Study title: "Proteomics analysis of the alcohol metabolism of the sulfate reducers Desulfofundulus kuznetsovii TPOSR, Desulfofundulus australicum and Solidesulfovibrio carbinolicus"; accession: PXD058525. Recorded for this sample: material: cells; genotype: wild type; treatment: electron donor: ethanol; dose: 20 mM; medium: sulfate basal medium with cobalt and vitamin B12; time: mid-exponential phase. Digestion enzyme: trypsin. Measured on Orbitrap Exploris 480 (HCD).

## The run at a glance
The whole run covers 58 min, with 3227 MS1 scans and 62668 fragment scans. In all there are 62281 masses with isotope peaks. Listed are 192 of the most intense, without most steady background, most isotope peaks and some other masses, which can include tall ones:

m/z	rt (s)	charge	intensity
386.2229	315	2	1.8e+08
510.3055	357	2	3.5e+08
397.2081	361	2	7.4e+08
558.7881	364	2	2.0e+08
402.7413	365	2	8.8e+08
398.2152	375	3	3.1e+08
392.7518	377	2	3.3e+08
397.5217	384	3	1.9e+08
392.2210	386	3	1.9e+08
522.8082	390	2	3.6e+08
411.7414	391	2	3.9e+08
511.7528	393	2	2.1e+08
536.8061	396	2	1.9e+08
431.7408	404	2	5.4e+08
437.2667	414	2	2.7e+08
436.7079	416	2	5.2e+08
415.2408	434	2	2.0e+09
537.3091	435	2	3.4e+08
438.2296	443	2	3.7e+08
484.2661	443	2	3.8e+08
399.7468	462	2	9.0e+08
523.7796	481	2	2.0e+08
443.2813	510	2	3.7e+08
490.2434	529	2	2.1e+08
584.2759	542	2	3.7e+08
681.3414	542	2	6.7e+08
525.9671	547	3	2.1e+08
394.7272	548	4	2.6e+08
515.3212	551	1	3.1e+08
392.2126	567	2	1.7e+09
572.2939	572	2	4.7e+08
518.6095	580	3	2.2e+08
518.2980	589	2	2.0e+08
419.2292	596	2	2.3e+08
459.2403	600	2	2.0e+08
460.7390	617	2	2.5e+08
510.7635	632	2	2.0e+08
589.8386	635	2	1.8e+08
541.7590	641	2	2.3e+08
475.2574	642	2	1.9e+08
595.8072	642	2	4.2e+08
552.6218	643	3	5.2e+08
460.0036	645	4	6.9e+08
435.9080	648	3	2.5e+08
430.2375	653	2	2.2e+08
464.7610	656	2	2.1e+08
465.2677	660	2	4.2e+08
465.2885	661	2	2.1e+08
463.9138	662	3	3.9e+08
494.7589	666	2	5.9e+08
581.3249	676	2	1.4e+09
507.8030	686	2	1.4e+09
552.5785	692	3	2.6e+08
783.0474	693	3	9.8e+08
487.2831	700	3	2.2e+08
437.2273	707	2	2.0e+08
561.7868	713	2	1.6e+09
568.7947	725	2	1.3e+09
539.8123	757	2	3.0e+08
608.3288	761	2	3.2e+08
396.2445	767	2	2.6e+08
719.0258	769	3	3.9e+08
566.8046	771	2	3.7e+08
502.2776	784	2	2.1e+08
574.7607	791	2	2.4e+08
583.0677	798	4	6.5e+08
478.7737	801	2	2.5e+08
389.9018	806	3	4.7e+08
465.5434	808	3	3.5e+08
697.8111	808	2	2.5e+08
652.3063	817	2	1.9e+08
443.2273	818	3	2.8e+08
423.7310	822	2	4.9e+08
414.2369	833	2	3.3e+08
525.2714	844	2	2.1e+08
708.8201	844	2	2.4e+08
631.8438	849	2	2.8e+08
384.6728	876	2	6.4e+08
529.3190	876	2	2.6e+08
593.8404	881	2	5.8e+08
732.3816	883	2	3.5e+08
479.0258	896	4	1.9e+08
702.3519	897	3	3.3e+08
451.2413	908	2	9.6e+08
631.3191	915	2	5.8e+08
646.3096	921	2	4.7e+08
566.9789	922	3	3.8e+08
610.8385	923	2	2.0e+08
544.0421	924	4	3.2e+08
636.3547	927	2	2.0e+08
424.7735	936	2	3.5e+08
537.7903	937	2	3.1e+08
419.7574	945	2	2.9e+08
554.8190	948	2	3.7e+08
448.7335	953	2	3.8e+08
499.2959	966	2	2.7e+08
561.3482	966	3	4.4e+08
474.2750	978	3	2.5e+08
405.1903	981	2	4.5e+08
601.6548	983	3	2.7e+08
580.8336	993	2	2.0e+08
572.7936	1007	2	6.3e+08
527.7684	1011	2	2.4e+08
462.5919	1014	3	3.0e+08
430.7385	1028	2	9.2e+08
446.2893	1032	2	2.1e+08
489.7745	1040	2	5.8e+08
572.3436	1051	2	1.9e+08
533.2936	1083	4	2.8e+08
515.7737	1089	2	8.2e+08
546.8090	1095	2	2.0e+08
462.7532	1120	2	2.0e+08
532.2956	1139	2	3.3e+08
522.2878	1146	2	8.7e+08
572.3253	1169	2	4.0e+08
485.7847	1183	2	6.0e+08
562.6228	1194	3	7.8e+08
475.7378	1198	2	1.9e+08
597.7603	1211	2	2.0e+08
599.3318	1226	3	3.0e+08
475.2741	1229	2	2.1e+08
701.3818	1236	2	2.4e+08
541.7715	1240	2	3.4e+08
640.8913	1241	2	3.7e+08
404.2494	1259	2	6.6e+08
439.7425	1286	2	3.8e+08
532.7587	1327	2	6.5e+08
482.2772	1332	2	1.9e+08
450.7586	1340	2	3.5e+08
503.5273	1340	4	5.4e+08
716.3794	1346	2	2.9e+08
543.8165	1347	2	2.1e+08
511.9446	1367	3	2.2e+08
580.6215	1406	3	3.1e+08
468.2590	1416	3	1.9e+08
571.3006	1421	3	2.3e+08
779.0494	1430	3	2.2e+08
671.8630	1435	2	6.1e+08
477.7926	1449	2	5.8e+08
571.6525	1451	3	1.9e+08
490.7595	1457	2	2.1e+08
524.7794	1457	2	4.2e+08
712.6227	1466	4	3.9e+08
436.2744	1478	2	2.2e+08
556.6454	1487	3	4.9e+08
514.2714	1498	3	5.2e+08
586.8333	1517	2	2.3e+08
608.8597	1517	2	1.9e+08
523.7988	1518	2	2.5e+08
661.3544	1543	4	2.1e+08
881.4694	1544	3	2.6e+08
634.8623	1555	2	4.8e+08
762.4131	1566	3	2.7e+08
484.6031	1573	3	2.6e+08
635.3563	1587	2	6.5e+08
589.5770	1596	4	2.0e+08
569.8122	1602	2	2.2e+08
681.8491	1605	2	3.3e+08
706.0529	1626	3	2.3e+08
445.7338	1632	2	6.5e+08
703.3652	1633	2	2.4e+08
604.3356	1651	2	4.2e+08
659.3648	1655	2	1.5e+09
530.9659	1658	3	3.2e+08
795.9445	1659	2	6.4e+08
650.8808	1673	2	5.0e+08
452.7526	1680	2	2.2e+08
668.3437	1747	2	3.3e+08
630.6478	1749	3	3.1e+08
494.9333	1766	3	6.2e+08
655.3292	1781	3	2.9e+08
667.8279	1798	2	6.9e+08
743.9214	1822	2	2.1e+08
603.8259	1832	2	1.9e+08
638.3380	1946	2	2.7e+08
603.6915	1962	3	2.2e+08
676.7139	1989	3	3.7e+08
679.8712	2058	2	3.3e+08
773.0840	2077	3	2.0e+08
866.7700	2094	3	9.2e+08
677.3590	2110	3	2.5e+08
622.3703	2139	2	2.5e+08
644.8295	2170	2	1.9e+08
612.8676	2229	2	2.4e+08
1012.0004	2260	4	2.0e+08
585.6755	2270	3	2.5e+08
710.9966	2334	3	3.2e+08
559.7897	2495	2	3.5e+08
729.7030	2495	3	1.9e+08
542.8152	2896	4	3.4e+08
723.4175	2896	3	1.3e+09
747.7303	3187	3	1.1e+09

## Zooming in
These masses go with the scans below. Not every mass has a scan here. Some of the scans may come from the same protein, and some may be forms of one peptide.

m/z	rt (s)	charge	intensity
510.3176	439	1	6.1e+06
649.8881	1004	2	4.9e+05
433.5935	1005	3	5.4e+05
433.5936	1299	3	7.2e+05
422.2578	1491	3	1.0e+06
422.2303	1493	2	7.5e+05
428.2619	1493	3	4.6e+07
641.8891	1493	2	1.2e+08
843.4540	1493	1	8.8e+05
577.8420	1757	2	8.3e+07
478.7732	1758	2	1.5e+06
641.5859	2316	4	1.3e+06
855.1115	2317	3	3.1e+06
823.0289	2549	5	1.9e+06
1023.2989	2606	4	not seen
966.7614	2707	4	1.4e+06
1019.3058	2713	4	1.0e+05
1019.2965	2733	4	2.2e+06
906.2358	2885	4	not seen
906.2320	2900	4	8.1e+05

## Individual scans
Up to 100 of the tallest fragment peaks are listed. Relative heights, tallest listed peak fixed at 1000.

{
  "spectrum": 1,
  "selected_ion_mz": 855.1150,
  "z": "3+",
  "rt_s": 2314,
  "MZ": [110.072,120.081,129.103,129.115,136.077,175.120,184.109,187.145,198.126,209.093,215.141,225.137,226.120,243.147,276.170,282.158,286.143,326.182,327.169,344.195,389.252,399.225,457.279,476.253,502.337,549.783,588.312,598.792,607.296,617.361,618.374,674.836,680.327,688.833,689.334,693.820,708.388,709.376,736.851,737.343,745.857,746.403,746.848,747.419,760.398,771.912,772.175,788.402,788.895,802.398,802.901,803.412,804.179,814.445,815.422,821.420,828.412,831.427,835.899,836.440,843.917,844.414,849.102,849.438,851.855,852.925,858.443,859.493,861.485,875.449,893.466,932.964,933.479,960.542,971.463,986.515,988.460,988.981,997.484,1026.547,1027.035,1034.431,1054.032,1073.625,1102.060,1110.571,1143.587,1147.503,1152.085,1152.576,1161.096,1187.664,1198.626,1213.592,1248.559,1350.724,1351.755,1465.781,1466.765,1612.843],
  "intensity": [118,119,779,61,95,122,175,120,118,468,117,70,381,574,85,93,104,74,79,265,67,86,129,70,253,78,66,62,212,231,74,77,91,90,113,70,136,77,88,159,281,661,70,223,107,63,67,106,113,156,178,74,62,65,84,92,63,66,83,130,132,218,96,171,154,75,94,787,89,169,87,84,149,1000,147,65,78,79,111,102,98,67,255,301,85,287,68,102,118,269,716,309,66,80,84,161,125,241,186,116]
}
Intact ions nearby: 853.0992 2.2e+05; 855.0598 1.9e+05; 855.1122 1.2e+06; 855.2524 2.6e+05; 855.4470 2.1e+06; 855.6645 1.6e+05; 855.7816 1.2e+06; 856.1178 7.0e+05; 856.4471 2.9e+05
Explained peaks:
175.120 → y1
276.170 → y2
389.252 → y3
502.337 → y4
617.361 → y5
746.403 → y6
859.493 → y7
960.542 → y8
1073.625 → y9
1187.664 → y10
1350.724 → y11
1465.781 → y12
1612.843 → y13
875.449 → y14^2+
932.964 → y15^2+
997.484 → y16^2+
1054.032 → y17^2+
1110.571 → y18^2+
1161.096 → y19^2+
243.147 → b2
344.195 → b3
457.279 → b4
814.445 → b7
476.253 → b8^2+
549.783 → b9^2+
1213.592 → b10
607.296 → b10^2+
688.833 → b11^2+
745.857 → b12^2+
802.398 → b13^2+
852.925 → b14^2+
988.981 → y16-NH3^2+
1102.060 → y18-NH3^2+
1152.085 → y19-H2O^2+
1152.576 → y19-NH3^2+
225.137 → b2-H2O
226.120 → b2-NH3
326.182 → b3-H2O
327.169 → b3-NH3
933.479 → b8-H2O
598.792 → b10-NH3^2+
680.327 → b11-NH3^2+
736.851 → b12-H2O^2+
737.343 → b12-NH3^2+
843.917 → b14-H2O^2+
844.414 → b14-NH3^2+
849.102 → precursor-H2O^3+
849.438 → precursor-NH3^3+
187.145 → int TI-CO
215.141 → int TI
110.072 → imm H
120.081 → imm F
129.115 → imm R
136.077 → imm Y
689.334 → b11^2+ isotope
802.901 → b13^2+ isotope
Candidate peptides:
1. NKTIIEDHFDYNLTLEDLLTR (prob. 99%)

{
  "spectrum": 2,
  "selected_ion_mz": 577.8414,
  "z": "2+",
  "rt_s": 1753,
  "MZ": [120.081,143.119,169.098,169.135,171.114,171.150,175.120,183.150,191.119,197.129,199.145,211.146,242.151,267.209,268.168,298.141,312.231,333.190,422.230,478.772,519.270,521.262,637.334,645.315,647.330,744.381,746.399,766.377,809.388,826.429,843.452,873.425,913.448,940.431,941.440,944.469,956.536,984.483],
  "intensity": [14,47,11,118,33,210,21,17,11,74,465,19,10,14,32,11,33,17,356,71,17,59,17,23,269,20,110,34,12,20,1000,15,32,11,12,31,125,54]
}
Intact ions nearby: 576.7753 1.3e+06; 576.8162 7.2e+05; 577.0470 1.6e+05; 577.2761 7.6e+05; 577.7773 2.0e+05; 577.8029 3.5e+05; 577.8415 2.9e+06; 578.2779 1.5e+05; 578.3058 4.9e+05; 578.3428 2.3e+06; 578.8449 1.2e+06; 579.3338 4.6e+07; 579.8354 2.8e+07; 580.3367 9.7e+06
Explained peaks:
175.120 → y1
333.190 → y3
519.270 → y4
647.330 → y6
746.399 → y7
843.452 → y8
422.230 → y8^2+
956.536 → y9
478.772 → y9^2+
199.145 → b2
312.231 → b3
826.429 → y8-NH3
171.150 → a2
169.135 → int PV-CO
183.150 → int IP-CO
197.129 → int PV
211.146 → int IP
268.168 → int PVA
Candidate peptides:
1. VVIPVAGWGTR (prob. 99%)
Likely co-fragmented peptide: AVAFEEFVSR (2+, m/z 577.80): b2 171.114, b3 242.151, y5 637.334, y6 766.377, y7 913.448, y8 984.483

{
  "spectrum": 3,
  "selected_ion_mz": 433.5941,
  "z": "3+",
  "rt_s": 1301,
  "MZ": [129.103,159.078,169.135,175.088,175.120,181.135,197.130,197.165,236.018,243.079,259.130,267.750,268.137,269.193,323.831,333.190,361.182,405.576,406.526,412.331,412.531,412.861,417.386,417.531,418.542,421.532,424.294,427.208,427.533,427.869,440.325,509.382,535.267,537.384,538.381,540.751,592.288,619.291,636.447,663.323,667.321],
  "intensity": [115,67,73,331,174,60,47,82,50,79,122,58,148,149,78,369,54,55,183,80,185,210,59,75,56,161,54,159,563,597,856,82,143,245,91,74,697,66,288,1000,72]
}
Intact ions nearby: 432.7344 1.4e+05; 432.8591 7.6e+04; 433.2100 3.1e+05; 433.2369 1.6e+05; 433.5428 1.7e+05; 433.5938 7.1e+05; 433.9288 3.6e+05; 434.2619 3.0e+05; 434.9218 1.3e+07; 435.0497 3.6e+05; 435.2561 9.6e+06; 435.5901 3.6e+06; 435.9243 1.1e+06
Explained peaks:
175.120 → y1
333.190 → y3
535.267 → y4
268.137 → y4^2+
592.288 → y5
663.323 → y6
440.325 → b4
537.384 → b5
269.193 → b5^2+
636.447 → b6
259.130 → y4-H2O^2+
412.331 → a4
509.382 → a5
159.078 → int GT
169.135 → int PV-CO
197.130 → int PV
Candidate peptides:
1. KVVIPVAGW[+15.9949]GTR (prob. 90%)

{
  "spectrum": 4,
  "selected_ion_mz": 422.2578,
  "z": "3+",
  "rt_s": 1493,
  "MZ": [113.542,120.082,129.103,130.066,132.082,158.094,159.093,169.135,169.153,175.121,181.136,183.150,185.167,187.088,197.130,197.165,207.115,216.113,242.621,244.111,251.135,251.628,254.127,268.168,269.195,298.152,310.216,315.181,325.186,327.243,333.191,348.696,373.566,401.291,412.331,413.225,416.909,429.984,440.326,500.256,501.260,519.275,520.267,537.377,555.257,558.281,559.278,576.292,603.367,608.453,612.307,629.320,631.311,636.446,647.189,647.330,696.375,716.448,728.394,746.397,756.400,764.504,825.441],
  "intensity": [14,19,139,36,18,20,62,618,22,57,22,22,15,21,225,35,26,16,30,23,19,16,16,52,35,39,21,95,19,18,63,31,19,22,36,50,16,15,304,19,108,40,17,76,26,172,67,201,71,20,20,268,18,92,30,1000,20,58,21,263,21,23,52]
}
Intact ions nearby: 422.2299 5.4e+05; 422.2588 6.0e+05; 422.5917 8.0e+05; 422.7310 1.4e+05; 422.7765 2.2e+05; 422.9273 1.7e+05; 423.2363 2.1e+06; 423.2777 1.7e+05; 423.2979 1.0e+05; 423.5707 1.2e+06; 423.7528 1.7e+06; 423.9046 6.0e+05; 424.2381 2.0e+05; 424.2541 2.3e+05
Explained peaks: nothing assigned
Candidate peptides: none found

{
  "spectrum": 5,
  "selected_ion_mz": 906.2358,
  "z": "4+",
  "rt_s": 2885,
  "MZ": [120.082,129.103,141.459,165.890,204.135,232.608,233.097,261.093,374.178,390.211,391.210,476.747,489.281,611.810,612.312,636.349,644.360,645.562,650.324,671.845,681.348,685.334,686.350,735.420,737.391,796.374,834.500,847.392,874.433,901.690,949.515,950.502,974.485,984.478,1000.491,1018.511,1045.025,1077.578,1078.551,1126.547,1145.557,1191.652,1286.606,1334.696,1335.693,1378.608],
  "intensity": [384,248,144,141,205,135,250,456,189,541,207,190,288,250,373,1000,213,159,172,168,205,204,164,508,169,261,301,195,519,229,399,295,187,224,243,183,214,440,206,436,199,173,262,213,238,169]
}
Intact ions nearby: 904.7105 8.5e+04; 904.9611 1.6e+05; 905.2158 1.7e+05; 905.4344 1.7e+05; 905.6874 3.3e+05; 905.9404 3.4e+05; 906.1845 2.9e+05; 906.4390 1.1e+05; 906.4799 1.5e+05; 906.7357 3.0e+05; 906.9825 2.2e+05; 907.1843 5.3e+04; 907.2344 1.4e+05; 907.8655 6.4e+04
Explained peaks:
390.211 → y3
489.281 → y4
636.349 → y5
735.420 → y6
834.500 → y7
949.515 → y8
1077.578 → y9
1334.696 → y12
261.093 → b2
374.178 → b3
847.392 → b7
1045.025 → b18^2+
233.097 → a2
120.082 → imm F
1335.693 → y12 isotope
Candidate peptides:
1. EMLPVYNKPVVQYVVEEAQASGLQDVVFVTNR (prob. 90%)

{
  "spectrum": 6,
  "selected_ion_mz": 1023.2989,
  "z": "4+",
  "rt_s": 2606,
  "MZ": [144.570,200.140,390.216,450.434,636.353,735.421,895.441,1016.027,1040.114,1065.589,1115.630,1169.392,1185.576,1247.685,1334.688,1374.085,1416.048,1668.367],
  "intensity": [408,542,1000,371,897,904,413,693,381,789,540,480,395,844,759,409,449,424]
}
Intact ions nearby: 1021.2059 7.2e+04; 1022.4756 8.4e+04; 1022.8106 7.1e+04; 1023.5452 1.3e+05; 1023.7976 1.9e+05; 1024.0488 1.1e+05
Relative to scan 5, the neutral mass is about 468.25 Da heavier. Shared peaks include scan 5's y3, y5 and y6.
Explained peaks:
390.216 → y3
636.353 → y5
735.421 → y6
1247.685 → y11
1334.688 → b23-NH3^2+
200.140 → a2
Candidate peptides:
1. NIPKEM[+15.9949]LPVYNKPVVQYVVEEAQASGLQDVVFVTNR (prob. 60%)
2. none of these (prob. 40%)

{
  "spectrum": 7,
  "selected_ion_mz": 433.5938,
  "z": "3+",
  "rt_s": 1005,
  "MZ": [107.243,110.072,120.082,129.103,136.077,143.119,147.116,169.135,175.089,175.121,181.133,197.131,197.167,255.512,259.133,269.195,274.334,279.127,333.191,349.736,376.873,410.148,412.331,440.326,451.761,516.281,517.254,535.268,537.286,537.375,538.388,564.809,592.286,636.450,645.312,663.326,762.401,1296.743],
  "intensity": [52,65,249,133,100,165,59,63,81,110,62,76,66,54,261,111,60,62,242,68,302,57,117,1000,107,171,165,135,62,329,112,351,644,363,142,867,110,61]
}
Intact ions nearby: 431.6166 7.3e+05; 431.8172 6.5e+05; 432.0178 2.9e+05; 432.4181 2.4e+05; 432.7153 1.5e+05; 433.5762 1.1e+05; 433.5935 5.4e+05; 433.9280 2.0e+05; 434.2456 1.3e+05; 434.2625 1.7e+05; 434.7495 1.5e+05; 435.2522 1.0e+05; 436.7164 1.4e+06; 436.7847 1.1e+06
Same precursor as scan 3, but 5 min earlier. Recurring here: scan 3's b5, b5^2+, b6, y1, y3, y4, y5 and y6.
Explained peaks:
175.121 → y1
333.191 → y3
535.268 → y4
592.286 → y5
663.326 → y6
762.401 → y7
440.326 → b4
537.375 → b5
269.195 → b5^2+
636.450 → b6
517.254 → y4-H2O
259.133 → y4-H2O^2+
645.312 → y6-H2O
412.331 → a4
169.135 → int PV-CO
197.131 → int PV
Candidate peptides:
1. KVVIPVAGW[+15.9949]GTR (prob. 90%)

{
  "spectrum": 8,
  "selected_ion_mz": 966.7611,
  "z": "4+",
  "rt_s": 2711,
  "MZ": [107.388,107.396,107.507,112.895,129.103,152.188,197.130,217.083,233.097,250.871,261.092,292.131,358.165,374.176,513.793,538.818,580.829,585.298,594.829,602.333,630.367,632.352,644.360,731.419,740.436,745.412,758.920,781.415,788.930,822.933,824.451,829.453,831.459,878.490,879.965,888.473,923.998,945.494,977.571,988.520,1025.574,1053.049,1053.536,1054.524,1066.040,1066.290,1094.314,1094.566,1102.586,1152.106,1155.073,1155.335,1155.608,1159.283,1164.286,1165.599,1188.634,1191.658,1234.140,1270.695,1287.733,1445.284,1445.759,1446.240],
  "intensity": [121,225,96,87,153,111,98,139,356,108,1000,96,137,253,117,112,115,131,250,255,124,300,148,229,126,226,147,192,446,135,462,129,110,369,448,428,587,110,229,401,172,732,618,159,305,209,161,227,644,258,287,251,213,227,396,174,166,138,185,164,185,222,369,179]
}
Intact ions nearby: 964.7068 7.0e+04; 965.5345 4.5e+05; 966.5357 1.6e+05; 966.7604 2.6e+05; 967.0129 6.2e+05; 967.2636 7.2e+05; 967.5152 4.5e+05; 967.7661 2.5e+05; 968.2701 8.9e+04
Explained peaks:
632.352 → y5
731.419 → y6
878.490 → y7
977.571 → y8
538.818 → y9^2+
1191.658 → y10
745.412 → y13^2+
788.930 → y14^2+
824.451 → y15^2+
888.473 → y16^2+
923.998 → y17^2+
988.520 → y18^2+
1053.049 → y19^2+
1102.586 → y20^2+
1152.106 → y21^2+
1445.284 → y26^2+
1164.286 → y31^3+
261.092 → b2
374.176 → b3
1270.695 → b11
781.415 → b13^2+
129.103 → y1-H2O
879.965 → y16-NH3^2+
233.097 → a2
197.130 → int PV
292.131 → int QY
358.165 → int VEE
602.333 → int PVYNK
Candidate peptides:
1. EMLPVYNKPVVQYVVEEAQASGLQDVVFVTNRNK (prob. 99%)

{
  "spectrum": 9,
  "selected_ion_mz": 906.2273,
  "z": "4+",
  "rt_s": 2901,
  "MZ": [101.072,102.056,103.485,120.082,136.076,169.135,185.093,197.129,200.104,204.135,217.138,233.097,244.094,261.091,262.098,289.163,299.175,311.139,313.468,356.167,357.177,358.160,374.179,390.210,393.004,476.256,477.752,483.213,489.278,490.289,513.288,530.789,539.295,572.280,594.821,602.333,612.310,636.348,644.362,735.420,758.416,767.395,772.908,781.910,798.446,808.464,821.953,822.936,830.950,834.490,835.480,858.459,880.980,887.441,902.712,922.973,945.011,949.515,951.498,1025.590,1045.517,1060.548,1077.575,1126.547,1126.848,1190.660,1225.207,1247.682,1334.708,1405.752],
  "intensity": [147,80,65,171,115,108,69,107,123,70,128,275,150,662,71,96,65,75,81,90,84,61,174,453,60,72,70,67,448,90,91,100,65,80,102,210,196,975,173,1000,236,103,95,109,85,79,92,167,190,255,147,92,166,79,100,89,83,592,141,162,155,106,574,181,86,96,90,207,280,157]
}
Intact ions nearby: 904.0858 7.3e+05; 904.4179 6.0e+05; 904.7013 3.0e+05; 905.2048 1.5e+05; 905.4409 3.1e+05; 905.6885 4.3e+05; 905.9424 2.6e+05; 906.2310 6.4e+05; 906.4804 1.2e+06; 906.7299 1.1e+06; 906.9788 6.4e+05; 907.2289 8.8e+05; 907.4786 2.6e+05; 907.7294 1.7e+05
The same precursor as scan 5 and at about the same time. Shared peaks include that scan's y3, y4, y5, y6, y7, y8, y9 and y12.
Explained peaks:
289.163 → y2
390.210 → y3
489.278 → y4
636.348 → y5
735.420 → y6
834.490 → y7
949.515 → y8
1077.575 → y9
539.295 → y9^2+
1190.660 → y10
1247.682 → y11
1334.708 → y12
1405.752 → y13
767.395 → y14^2+
261.091 → b2
374.179 → b3
830.950 → b14^2+
945.011 → b16^2+
1060.548 → y9-NH3
758.416 → y14-H2O^2+
858.459 → y16-H2O^2+
922.973 → y17-H2O^2+
356.167 → b3-H2O
772.908 → b13-NH3^2+
821.953 → b14-H2O^2+
102.056 → a1
233.097 → a2
169.135 → int PV-CO
197.129 → int PV
200.104 → int AQ
244.094 → int QD
299.175 → int GLQ
357.177 → int LQD
602.333 → int PVYNK
101.072 → imm Q
120.082 → imm F
136.076 → imm Y
Candidate peptides:
1. EMLPVYNKPVVQYVVEEAQASGLQDVVFVTNR (prob. 99%)

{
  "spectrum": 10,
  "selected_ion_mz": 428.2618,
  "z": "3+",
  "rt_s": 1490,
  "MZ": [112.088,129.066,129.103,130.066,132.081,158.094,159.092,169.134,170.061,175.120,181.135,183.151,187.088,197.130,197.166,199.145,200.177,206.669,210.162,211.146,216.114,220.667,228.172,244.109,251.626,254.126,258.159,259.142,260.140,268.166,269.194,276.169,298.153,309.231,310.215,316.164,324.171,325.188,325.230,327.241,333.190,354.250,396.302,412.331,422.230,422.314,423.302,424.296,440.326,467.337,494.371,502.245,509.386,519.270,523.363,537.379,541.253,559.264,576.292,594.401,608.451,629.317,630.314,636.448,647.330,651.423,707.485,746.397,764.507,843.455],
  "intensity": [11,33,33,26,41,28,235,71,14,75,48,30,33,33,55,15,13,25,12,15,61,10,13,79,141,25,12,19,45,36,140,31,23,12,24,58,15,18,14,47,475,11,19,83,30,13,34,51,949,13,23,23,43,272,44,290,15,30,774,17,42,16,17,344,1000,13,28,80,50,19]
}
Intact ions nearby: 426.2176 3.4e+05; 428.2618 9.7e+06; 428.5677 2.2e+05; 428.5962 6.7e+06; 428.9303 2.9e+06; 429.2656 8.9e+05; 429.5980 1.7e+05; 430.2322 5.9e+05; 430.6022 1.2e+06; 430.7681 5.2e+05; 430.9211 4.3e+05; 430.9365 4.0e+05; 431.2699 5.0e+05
Against scan 7, the neutral mass is about 16.00 Da lighter. The peaks in common include scan 7's b4, b5, b5^2+, b6, y1 and y3. Moved by the same mass: that scan's y4 to 519.270, y5 to 576.292, y6 to 647.330, y7 to 746.397.
Explained peaks:
175.120 → y1
276.169 → y2
333.190 → y3
519.270 → y4
260.140 → y4^2+
576.292 → y5
647.330 → y6
324.171 → y6^2+
746.397 → y7
843.455 → y8
422.230 → y8^2+
228.172 → b2
327.241 → b3
440.326 → b4
220.667 → b4^2+
537.379 → b5
269.194 → b5^2+
636.448 → b6
707.485 → b7
354.250 → b7^2+
764.507 → b8
158.094 → y1-NH3
258.159 → y2-H2O
259.142 → y2-NH3
316.164 → y3-NH3
502.245 → y4-NH3
251.626 → y4-NH3^2+
559.264 → y5-NH3
629.317 → y6-H2O
210.162 → b2-H2O
211.146 → b2-NH3
309.231 → b3-H2O
310.215 → b3-NH3
422.314 → b4-H2O
423.302 → b4-NH3
200.177 → a2
412.331 → a4
509.386 → a5
608.451 → a6
129.066 → int AG
169.134 → int PV-CO
197.130 → int PV
199.145 → int VV
216.114 → int GW-CO
244.109 → int GW
268.166 → int PVA
325.188 → int PVAG
112.088 → imm R-NH3
159.092 → imm W
Candidate peptides:
1. KVVIPVAGWGTR (prob. 99%)

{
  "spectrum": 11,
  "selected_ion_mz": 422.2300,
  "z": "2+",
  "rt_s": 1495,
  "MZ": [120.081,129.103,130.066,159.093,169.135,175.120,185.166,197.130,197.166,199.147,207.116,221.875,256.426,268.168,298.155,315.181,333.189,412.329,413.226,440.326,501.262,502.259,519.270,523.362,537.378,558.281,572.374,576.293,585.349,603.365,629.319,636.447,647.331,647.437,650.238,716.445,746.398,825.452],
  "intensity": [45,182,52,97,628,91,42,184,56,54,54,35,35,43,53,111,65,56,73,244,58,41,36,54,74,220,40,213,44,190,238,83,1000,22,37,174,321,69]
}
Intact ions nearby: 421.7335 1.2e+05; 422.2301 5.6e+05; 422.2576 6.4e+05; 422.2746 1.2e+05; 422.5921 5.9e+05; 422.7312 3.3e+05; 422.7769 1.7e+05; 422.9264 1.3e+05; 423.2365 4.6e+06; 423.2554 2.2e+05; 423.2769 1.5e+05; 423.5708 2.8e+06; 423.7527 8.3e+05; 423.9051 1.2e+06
Compared with scan 2, this peptide measures about 311.22 Da lighter. Recurring here: scan 2's y1, y3, y4, y6 and y7.
Explained peaks:
175.120 → y1
333.189 → y3
519.270 → y4
576.293 → y5
647.331 → y6
746.398 → y7
197.130 → b2
268.168 → b3
315.181 → y3-H2O
501.262 → y4-H2O
558.281 → y5-H2O
629.319 → y6-H2O
169.135 → a2
413.226 → precursor-H2O^2+
159.093 → imm W
Candidate peptides:
1. PVAGWGTR (prob. 99%)

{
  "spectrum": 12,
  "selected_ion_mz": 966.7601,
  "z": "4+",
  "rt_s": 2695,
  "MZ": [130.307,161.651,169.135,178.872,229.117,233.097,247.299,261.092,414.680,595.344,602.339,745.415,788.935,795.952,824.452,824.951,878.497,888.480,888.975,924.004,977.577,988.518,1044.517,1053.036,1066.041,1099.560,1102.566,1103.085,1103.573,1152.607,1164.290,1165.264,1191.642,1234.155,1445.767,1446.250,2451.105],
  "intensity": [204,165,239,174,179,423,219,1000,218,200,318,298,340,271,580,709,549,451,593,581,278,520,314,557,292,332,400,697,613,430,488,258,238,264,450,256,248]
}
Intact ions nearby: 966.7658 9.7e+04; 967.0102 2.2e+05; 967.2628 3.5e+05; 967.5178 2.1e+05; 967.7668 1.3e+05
Same precursor as scan 8 and at about the same time. Recurring here: scan 8's y14^2+, y15^2+, y16^2+, y17^2+, y18^2+, y19^2+, y20^2+ and y31^3+.
Explained peaks:
878.497 → y7
977.577 → y8
1191.642 → y10
745.415 → y13^2+
788.935 → y14^2+
824.452 → y15^2+
888.480 → y16^2+
924.004 → y17^2+
988.518 → y18^2+
1053.036 → y19^2+
1102.566 → y20^2+
1164.290 → y31^3+
261.092 → b2
1044.517 → y19-NH3^2+
233.097 → a2
824.951 → y15^2+ isotope
888.975 → y16^2+ isotope
Candidate peptides:
1. EMLPVYNKPVVQYVVEEAQASGLQDVVFVTNRNK (prob. 90%)

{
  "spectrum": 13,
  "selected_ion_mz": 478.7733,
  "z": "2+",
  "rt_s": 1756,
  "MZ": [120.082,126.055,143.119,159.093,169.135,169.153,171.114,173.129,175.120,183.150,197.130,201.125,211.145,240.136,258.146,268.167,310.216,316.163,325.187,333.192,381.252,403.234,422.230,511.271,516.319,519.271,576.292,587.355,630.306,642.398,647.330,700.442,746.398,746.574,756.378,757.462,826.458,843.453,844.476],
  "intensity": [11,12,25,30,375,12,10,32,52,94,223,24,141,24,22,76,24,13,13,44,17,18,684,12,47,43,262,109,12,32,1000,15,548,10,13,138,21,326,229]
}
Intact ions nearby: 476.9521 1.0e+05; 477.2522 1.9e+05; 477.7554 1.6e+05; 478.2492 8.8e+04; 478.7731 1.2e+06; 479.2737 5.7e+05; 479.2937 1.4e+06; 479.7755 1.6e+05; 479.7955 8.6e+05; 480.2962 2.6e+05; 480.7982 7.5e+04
Compared with scan 11, the neutral mass is about 113.09 Da heavier. The peaks in common include scan 11's y1, y3, y4, y5, y6 and y7. Moved by the same mass: that scan's b2 to 310.216 (b3 here), b3 to 381.252 (b4 here).
Explained peaks:
175.120 → y1
333.192 → y3
519.271 → y4
576.292 → y5
647.330 → y6
746.398 → y7
843.453 → y8
422.230 → y8^2+
211.145 → b2
310.216 → b3
381.252 → b4
316.163 → y3-NH3
630.306 → y6-NH3
183.150 → a2
143.119 → int VA-CO
169.135 → int PV-CO
171.114 → int VA
197.130 → int PV
268.167 → int PVA
325.187 → int PVAG
511.271 → int PVAGW
159.093 → imm W
Candidate peptides:
1. IPVAGWGTR (prob. 99%)

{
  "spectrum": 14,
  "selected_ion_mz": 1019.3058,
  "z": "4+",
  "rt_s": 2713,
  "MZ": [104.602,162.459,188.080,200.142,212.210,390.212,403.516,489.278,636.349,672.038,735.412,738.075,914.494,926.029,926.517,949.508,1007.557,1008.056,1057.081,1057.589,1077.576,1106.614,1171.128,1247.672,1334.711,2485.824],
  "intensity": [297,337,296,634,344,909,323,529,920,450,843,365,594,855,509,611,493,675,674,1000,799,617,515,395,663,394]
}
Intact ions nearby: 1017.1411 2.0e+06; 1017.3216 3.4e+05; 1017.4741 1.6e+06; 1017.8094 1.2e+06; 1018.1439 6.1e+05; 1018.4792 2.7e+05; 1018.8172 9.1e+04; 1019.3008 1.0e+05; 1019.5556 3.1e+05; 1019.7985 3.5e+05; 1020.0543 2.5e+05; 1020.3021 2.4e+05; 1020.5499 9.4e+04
Compared with scan 5, this peptide measures about 452.28 Da heavier. Shared peaks include that scan's y3, y4, y5, y6, y8, y9 and y12.
Explained peaks:
390.212 → y3
489.278 → y4
636.349 → y5
735.412 → y6
949.508 → y8
1077.576 → y9
1247.672 → y11
1334.711 → y12
926.029 → b16^2+
1007.557 → b17^2+
672.038 → b17^3+
1057.081 → b18^2+
1106.614 → b19^2+
738.075 → b19^3+
1171.128 → b20^2+
200.142 → a2
1008.056 → b17^2+ isotope
1057.589 → b18^2+ isotope
Candidate peptides:
1. NIPKEMLPVYNKPVVQYVVEEAQASGLQDVVFVTNR (prob. 90%)

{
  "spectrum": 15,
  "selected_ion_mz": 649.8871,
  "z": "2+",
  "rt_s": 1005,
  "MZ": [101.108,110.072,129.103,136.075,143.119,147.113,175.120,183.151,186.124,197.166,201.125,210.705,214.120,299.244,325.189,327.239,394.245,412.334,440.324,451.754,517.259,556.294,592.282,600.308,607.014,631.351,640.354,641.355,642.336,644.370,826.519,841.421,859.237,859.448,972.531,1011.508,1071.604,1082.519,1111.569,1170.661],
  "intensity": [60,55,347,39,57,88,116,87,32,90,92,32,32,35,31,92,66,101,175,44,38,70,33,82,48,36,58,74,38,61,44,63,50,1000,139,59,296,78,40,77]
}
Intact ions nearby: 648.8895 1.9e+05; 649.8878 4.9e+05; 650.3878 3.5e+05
The same neutral mass as scan 7, at another charge and at about the same time. Recurring here: that scan's b4, y1 and y5.
Explained peaks:
175.120 → y1
592.282 → y5
859.448 → y8
972.531 → y9
1071.604 → y10
1170.661 → y11
327.239 → b3
440.324 → b4
517.259 → y4-H2O
841.421 → y8-H2O
101.108 → a1
299.244 → a3
325.189 → int PVAG
Candidate peptides:
1. KVVIPVAGW[+15.9949]GTR (prob. 70%)
2. none of these (prob. 30%)

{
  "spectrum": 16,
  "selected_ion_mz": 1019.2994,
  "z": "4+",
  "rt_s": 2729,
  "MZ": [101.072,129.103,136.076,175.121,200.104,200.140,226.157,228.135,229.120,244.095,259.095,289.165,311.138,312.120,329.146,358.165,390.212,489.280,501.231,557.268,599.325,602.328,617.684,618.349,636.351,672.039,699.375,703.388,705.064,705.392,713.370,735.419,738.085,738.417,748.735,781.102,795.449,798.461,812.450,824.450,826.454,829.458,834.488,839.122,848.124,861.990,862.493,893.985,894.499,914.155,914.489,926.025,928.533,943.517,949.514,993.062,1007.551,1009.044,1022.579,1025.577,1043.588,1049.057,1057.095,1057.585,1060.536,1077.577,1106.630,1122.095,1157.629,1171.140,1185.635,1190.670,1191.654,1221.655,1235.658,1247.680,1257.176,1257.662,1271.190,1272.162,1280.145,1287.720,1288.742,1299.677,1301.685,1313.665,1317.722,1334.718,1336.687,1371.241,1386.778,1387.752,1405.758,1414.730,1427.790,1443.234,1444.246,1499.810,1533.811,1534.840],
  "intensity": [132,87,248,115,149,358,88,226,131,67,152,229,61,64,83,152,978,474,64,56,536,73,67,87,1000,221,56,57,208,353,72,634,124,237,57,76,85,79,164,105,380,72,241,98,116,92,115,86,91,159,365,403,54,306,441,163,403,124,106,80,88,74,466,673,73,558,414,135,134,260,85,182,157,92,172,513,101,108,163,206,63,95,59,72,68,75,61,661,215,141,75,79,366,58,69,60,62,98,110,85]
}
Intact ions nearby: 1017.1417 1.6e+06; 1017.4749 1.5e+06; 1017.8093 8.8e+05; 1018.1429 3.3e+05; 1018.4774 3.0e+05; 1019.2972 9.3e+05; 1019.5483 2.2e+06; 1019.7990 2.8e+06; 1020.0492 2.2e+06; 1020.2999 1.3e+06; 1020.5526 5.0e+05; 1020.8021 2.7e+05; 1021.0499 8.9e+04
Same precursor as scan 14 and at about the same time. Recurring here: scan 14's y3, y4, y5, y6, y8, y9, y11 and y12.
Explained peaks:
175.121 → y1
289.165 → y2
390.212 → y3
489.280 → y4
636.351 → y5
735.419 → y6
834.488 → y7
949.514 → y8
1077.577 → y9
1190.670 → y10
1247.680 → y11
1334.718 → y12
1405.758 → y13
703.388 → y13^2+
1533.811 → y14
228.135 → b2
713.370 → b6
826.454 → b7
1022.579 → b9
1185.635 → b10
1299.677 → b11
1427.790 → b12
812.450 → b14^2+
861.990 → b15^2+
926.025 → b16^2+
617.684 → b16^3+
1007.551 → b17^2+
672.039 → b17^3+
1057.095 → b18^2+
705.064 → b18^3+
1106.630 → b19^2+
738.085 → b19^3+
1171.140 → b20^2+
781.102 → b20^3+
1235.658 → b21^2+
1271.190 → b22^2+
914.155 → b24^3+
618.349 → y5-H2O
1060.536 → y9-NH3
1387.752 → y13-H2O
705.392 → b12-H2O^2+
200.140 → a2
798.461 → a7
200.104 → int AQ
226.157 → int PK
229.120 → int VE
244.095 → int QD
259.095 → int EE
311.138 → int EAQ-H2O
329.146 → int EAQ
358.165 → int VEE
599.325 → int PKEML
101.072 → imm Q
136.076 → imm Y
738.417 → b19^3+ isotope
862.493 → b15^2+ isotope
914.489 → b24^3+ isotope
Candidate peptides:
1. NIPKEMLPVYNKPVVQYVVEEAQASGLQDVVFVTNR (prob. 99%)

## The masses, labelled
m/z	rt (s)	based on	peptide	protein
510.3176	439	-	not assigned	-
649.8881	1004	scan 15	KVVIPVAGW[+15.9949]GTR (uncertain)	galU, if the peptide is right
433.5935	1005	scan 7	KVVIPVAGW[+15.9949]GTR	galU
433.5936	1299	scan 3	KVVIPVAGW[+15.9949]GTR	galU
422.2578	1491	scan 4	not assigned	-
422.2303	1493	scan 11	PVAGWGTR	galU
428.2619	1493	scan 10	KVVIPVAGWGTR	galU
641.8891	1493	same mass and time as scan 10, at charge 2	KVVIPVAGWGTR	galU
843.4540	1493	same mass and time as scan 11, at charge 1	PVAGWGTR	galU
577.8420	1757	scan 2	VVIPVAGWGTR	galU
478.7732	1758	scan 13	IPVAGWGTR	galU
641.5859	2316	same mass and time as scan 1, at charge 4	NKTIIEDHFDYNLTLEDLLTR	galU
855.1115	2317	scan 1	NKTIIEDHFDYNLTLEDLLTR	galU
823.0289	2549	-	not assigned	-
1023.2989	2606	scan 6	NIPKEM[+15.9949]LPVYNKPVVQYVVEEAQASGLQDVVFVTNR (uncertain)	galU, if the peptide is right
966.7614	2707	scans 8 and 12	EMLPVYNKPVVQYVVEEAQASGLQDVVFVTNRNK	galU
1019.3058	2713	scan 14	NIPKEMLPVYNKPVVQYVVEEAQASGLQDVVFVTNR	galU
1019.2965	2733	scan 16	NIPKEMLPVYNKPVVQYVVEEAQASGLQDVVFVTNR	galU
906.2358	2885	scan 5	EMLPVYNKPVVQYVVEEAQASGLQDVVFVTNR	galU
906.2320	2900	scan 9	EMLPVYNKPVVQYVVEEAQASGLQDVVFVTNR	galU

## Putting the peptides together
- Scans 1, 2, 3, 5, 7, 8, 9, 10, 11, 12, 13, 14 and 16: 8 peptides of UTP--glucose-1-phosphate uridylyltransferase (galU, A0A4P6HL27, Solidesulfovibrio carbinolicus). These scans cover residues 5-16 and 23-79 of its 290 residues. Scans 6 and 15 may belong here too.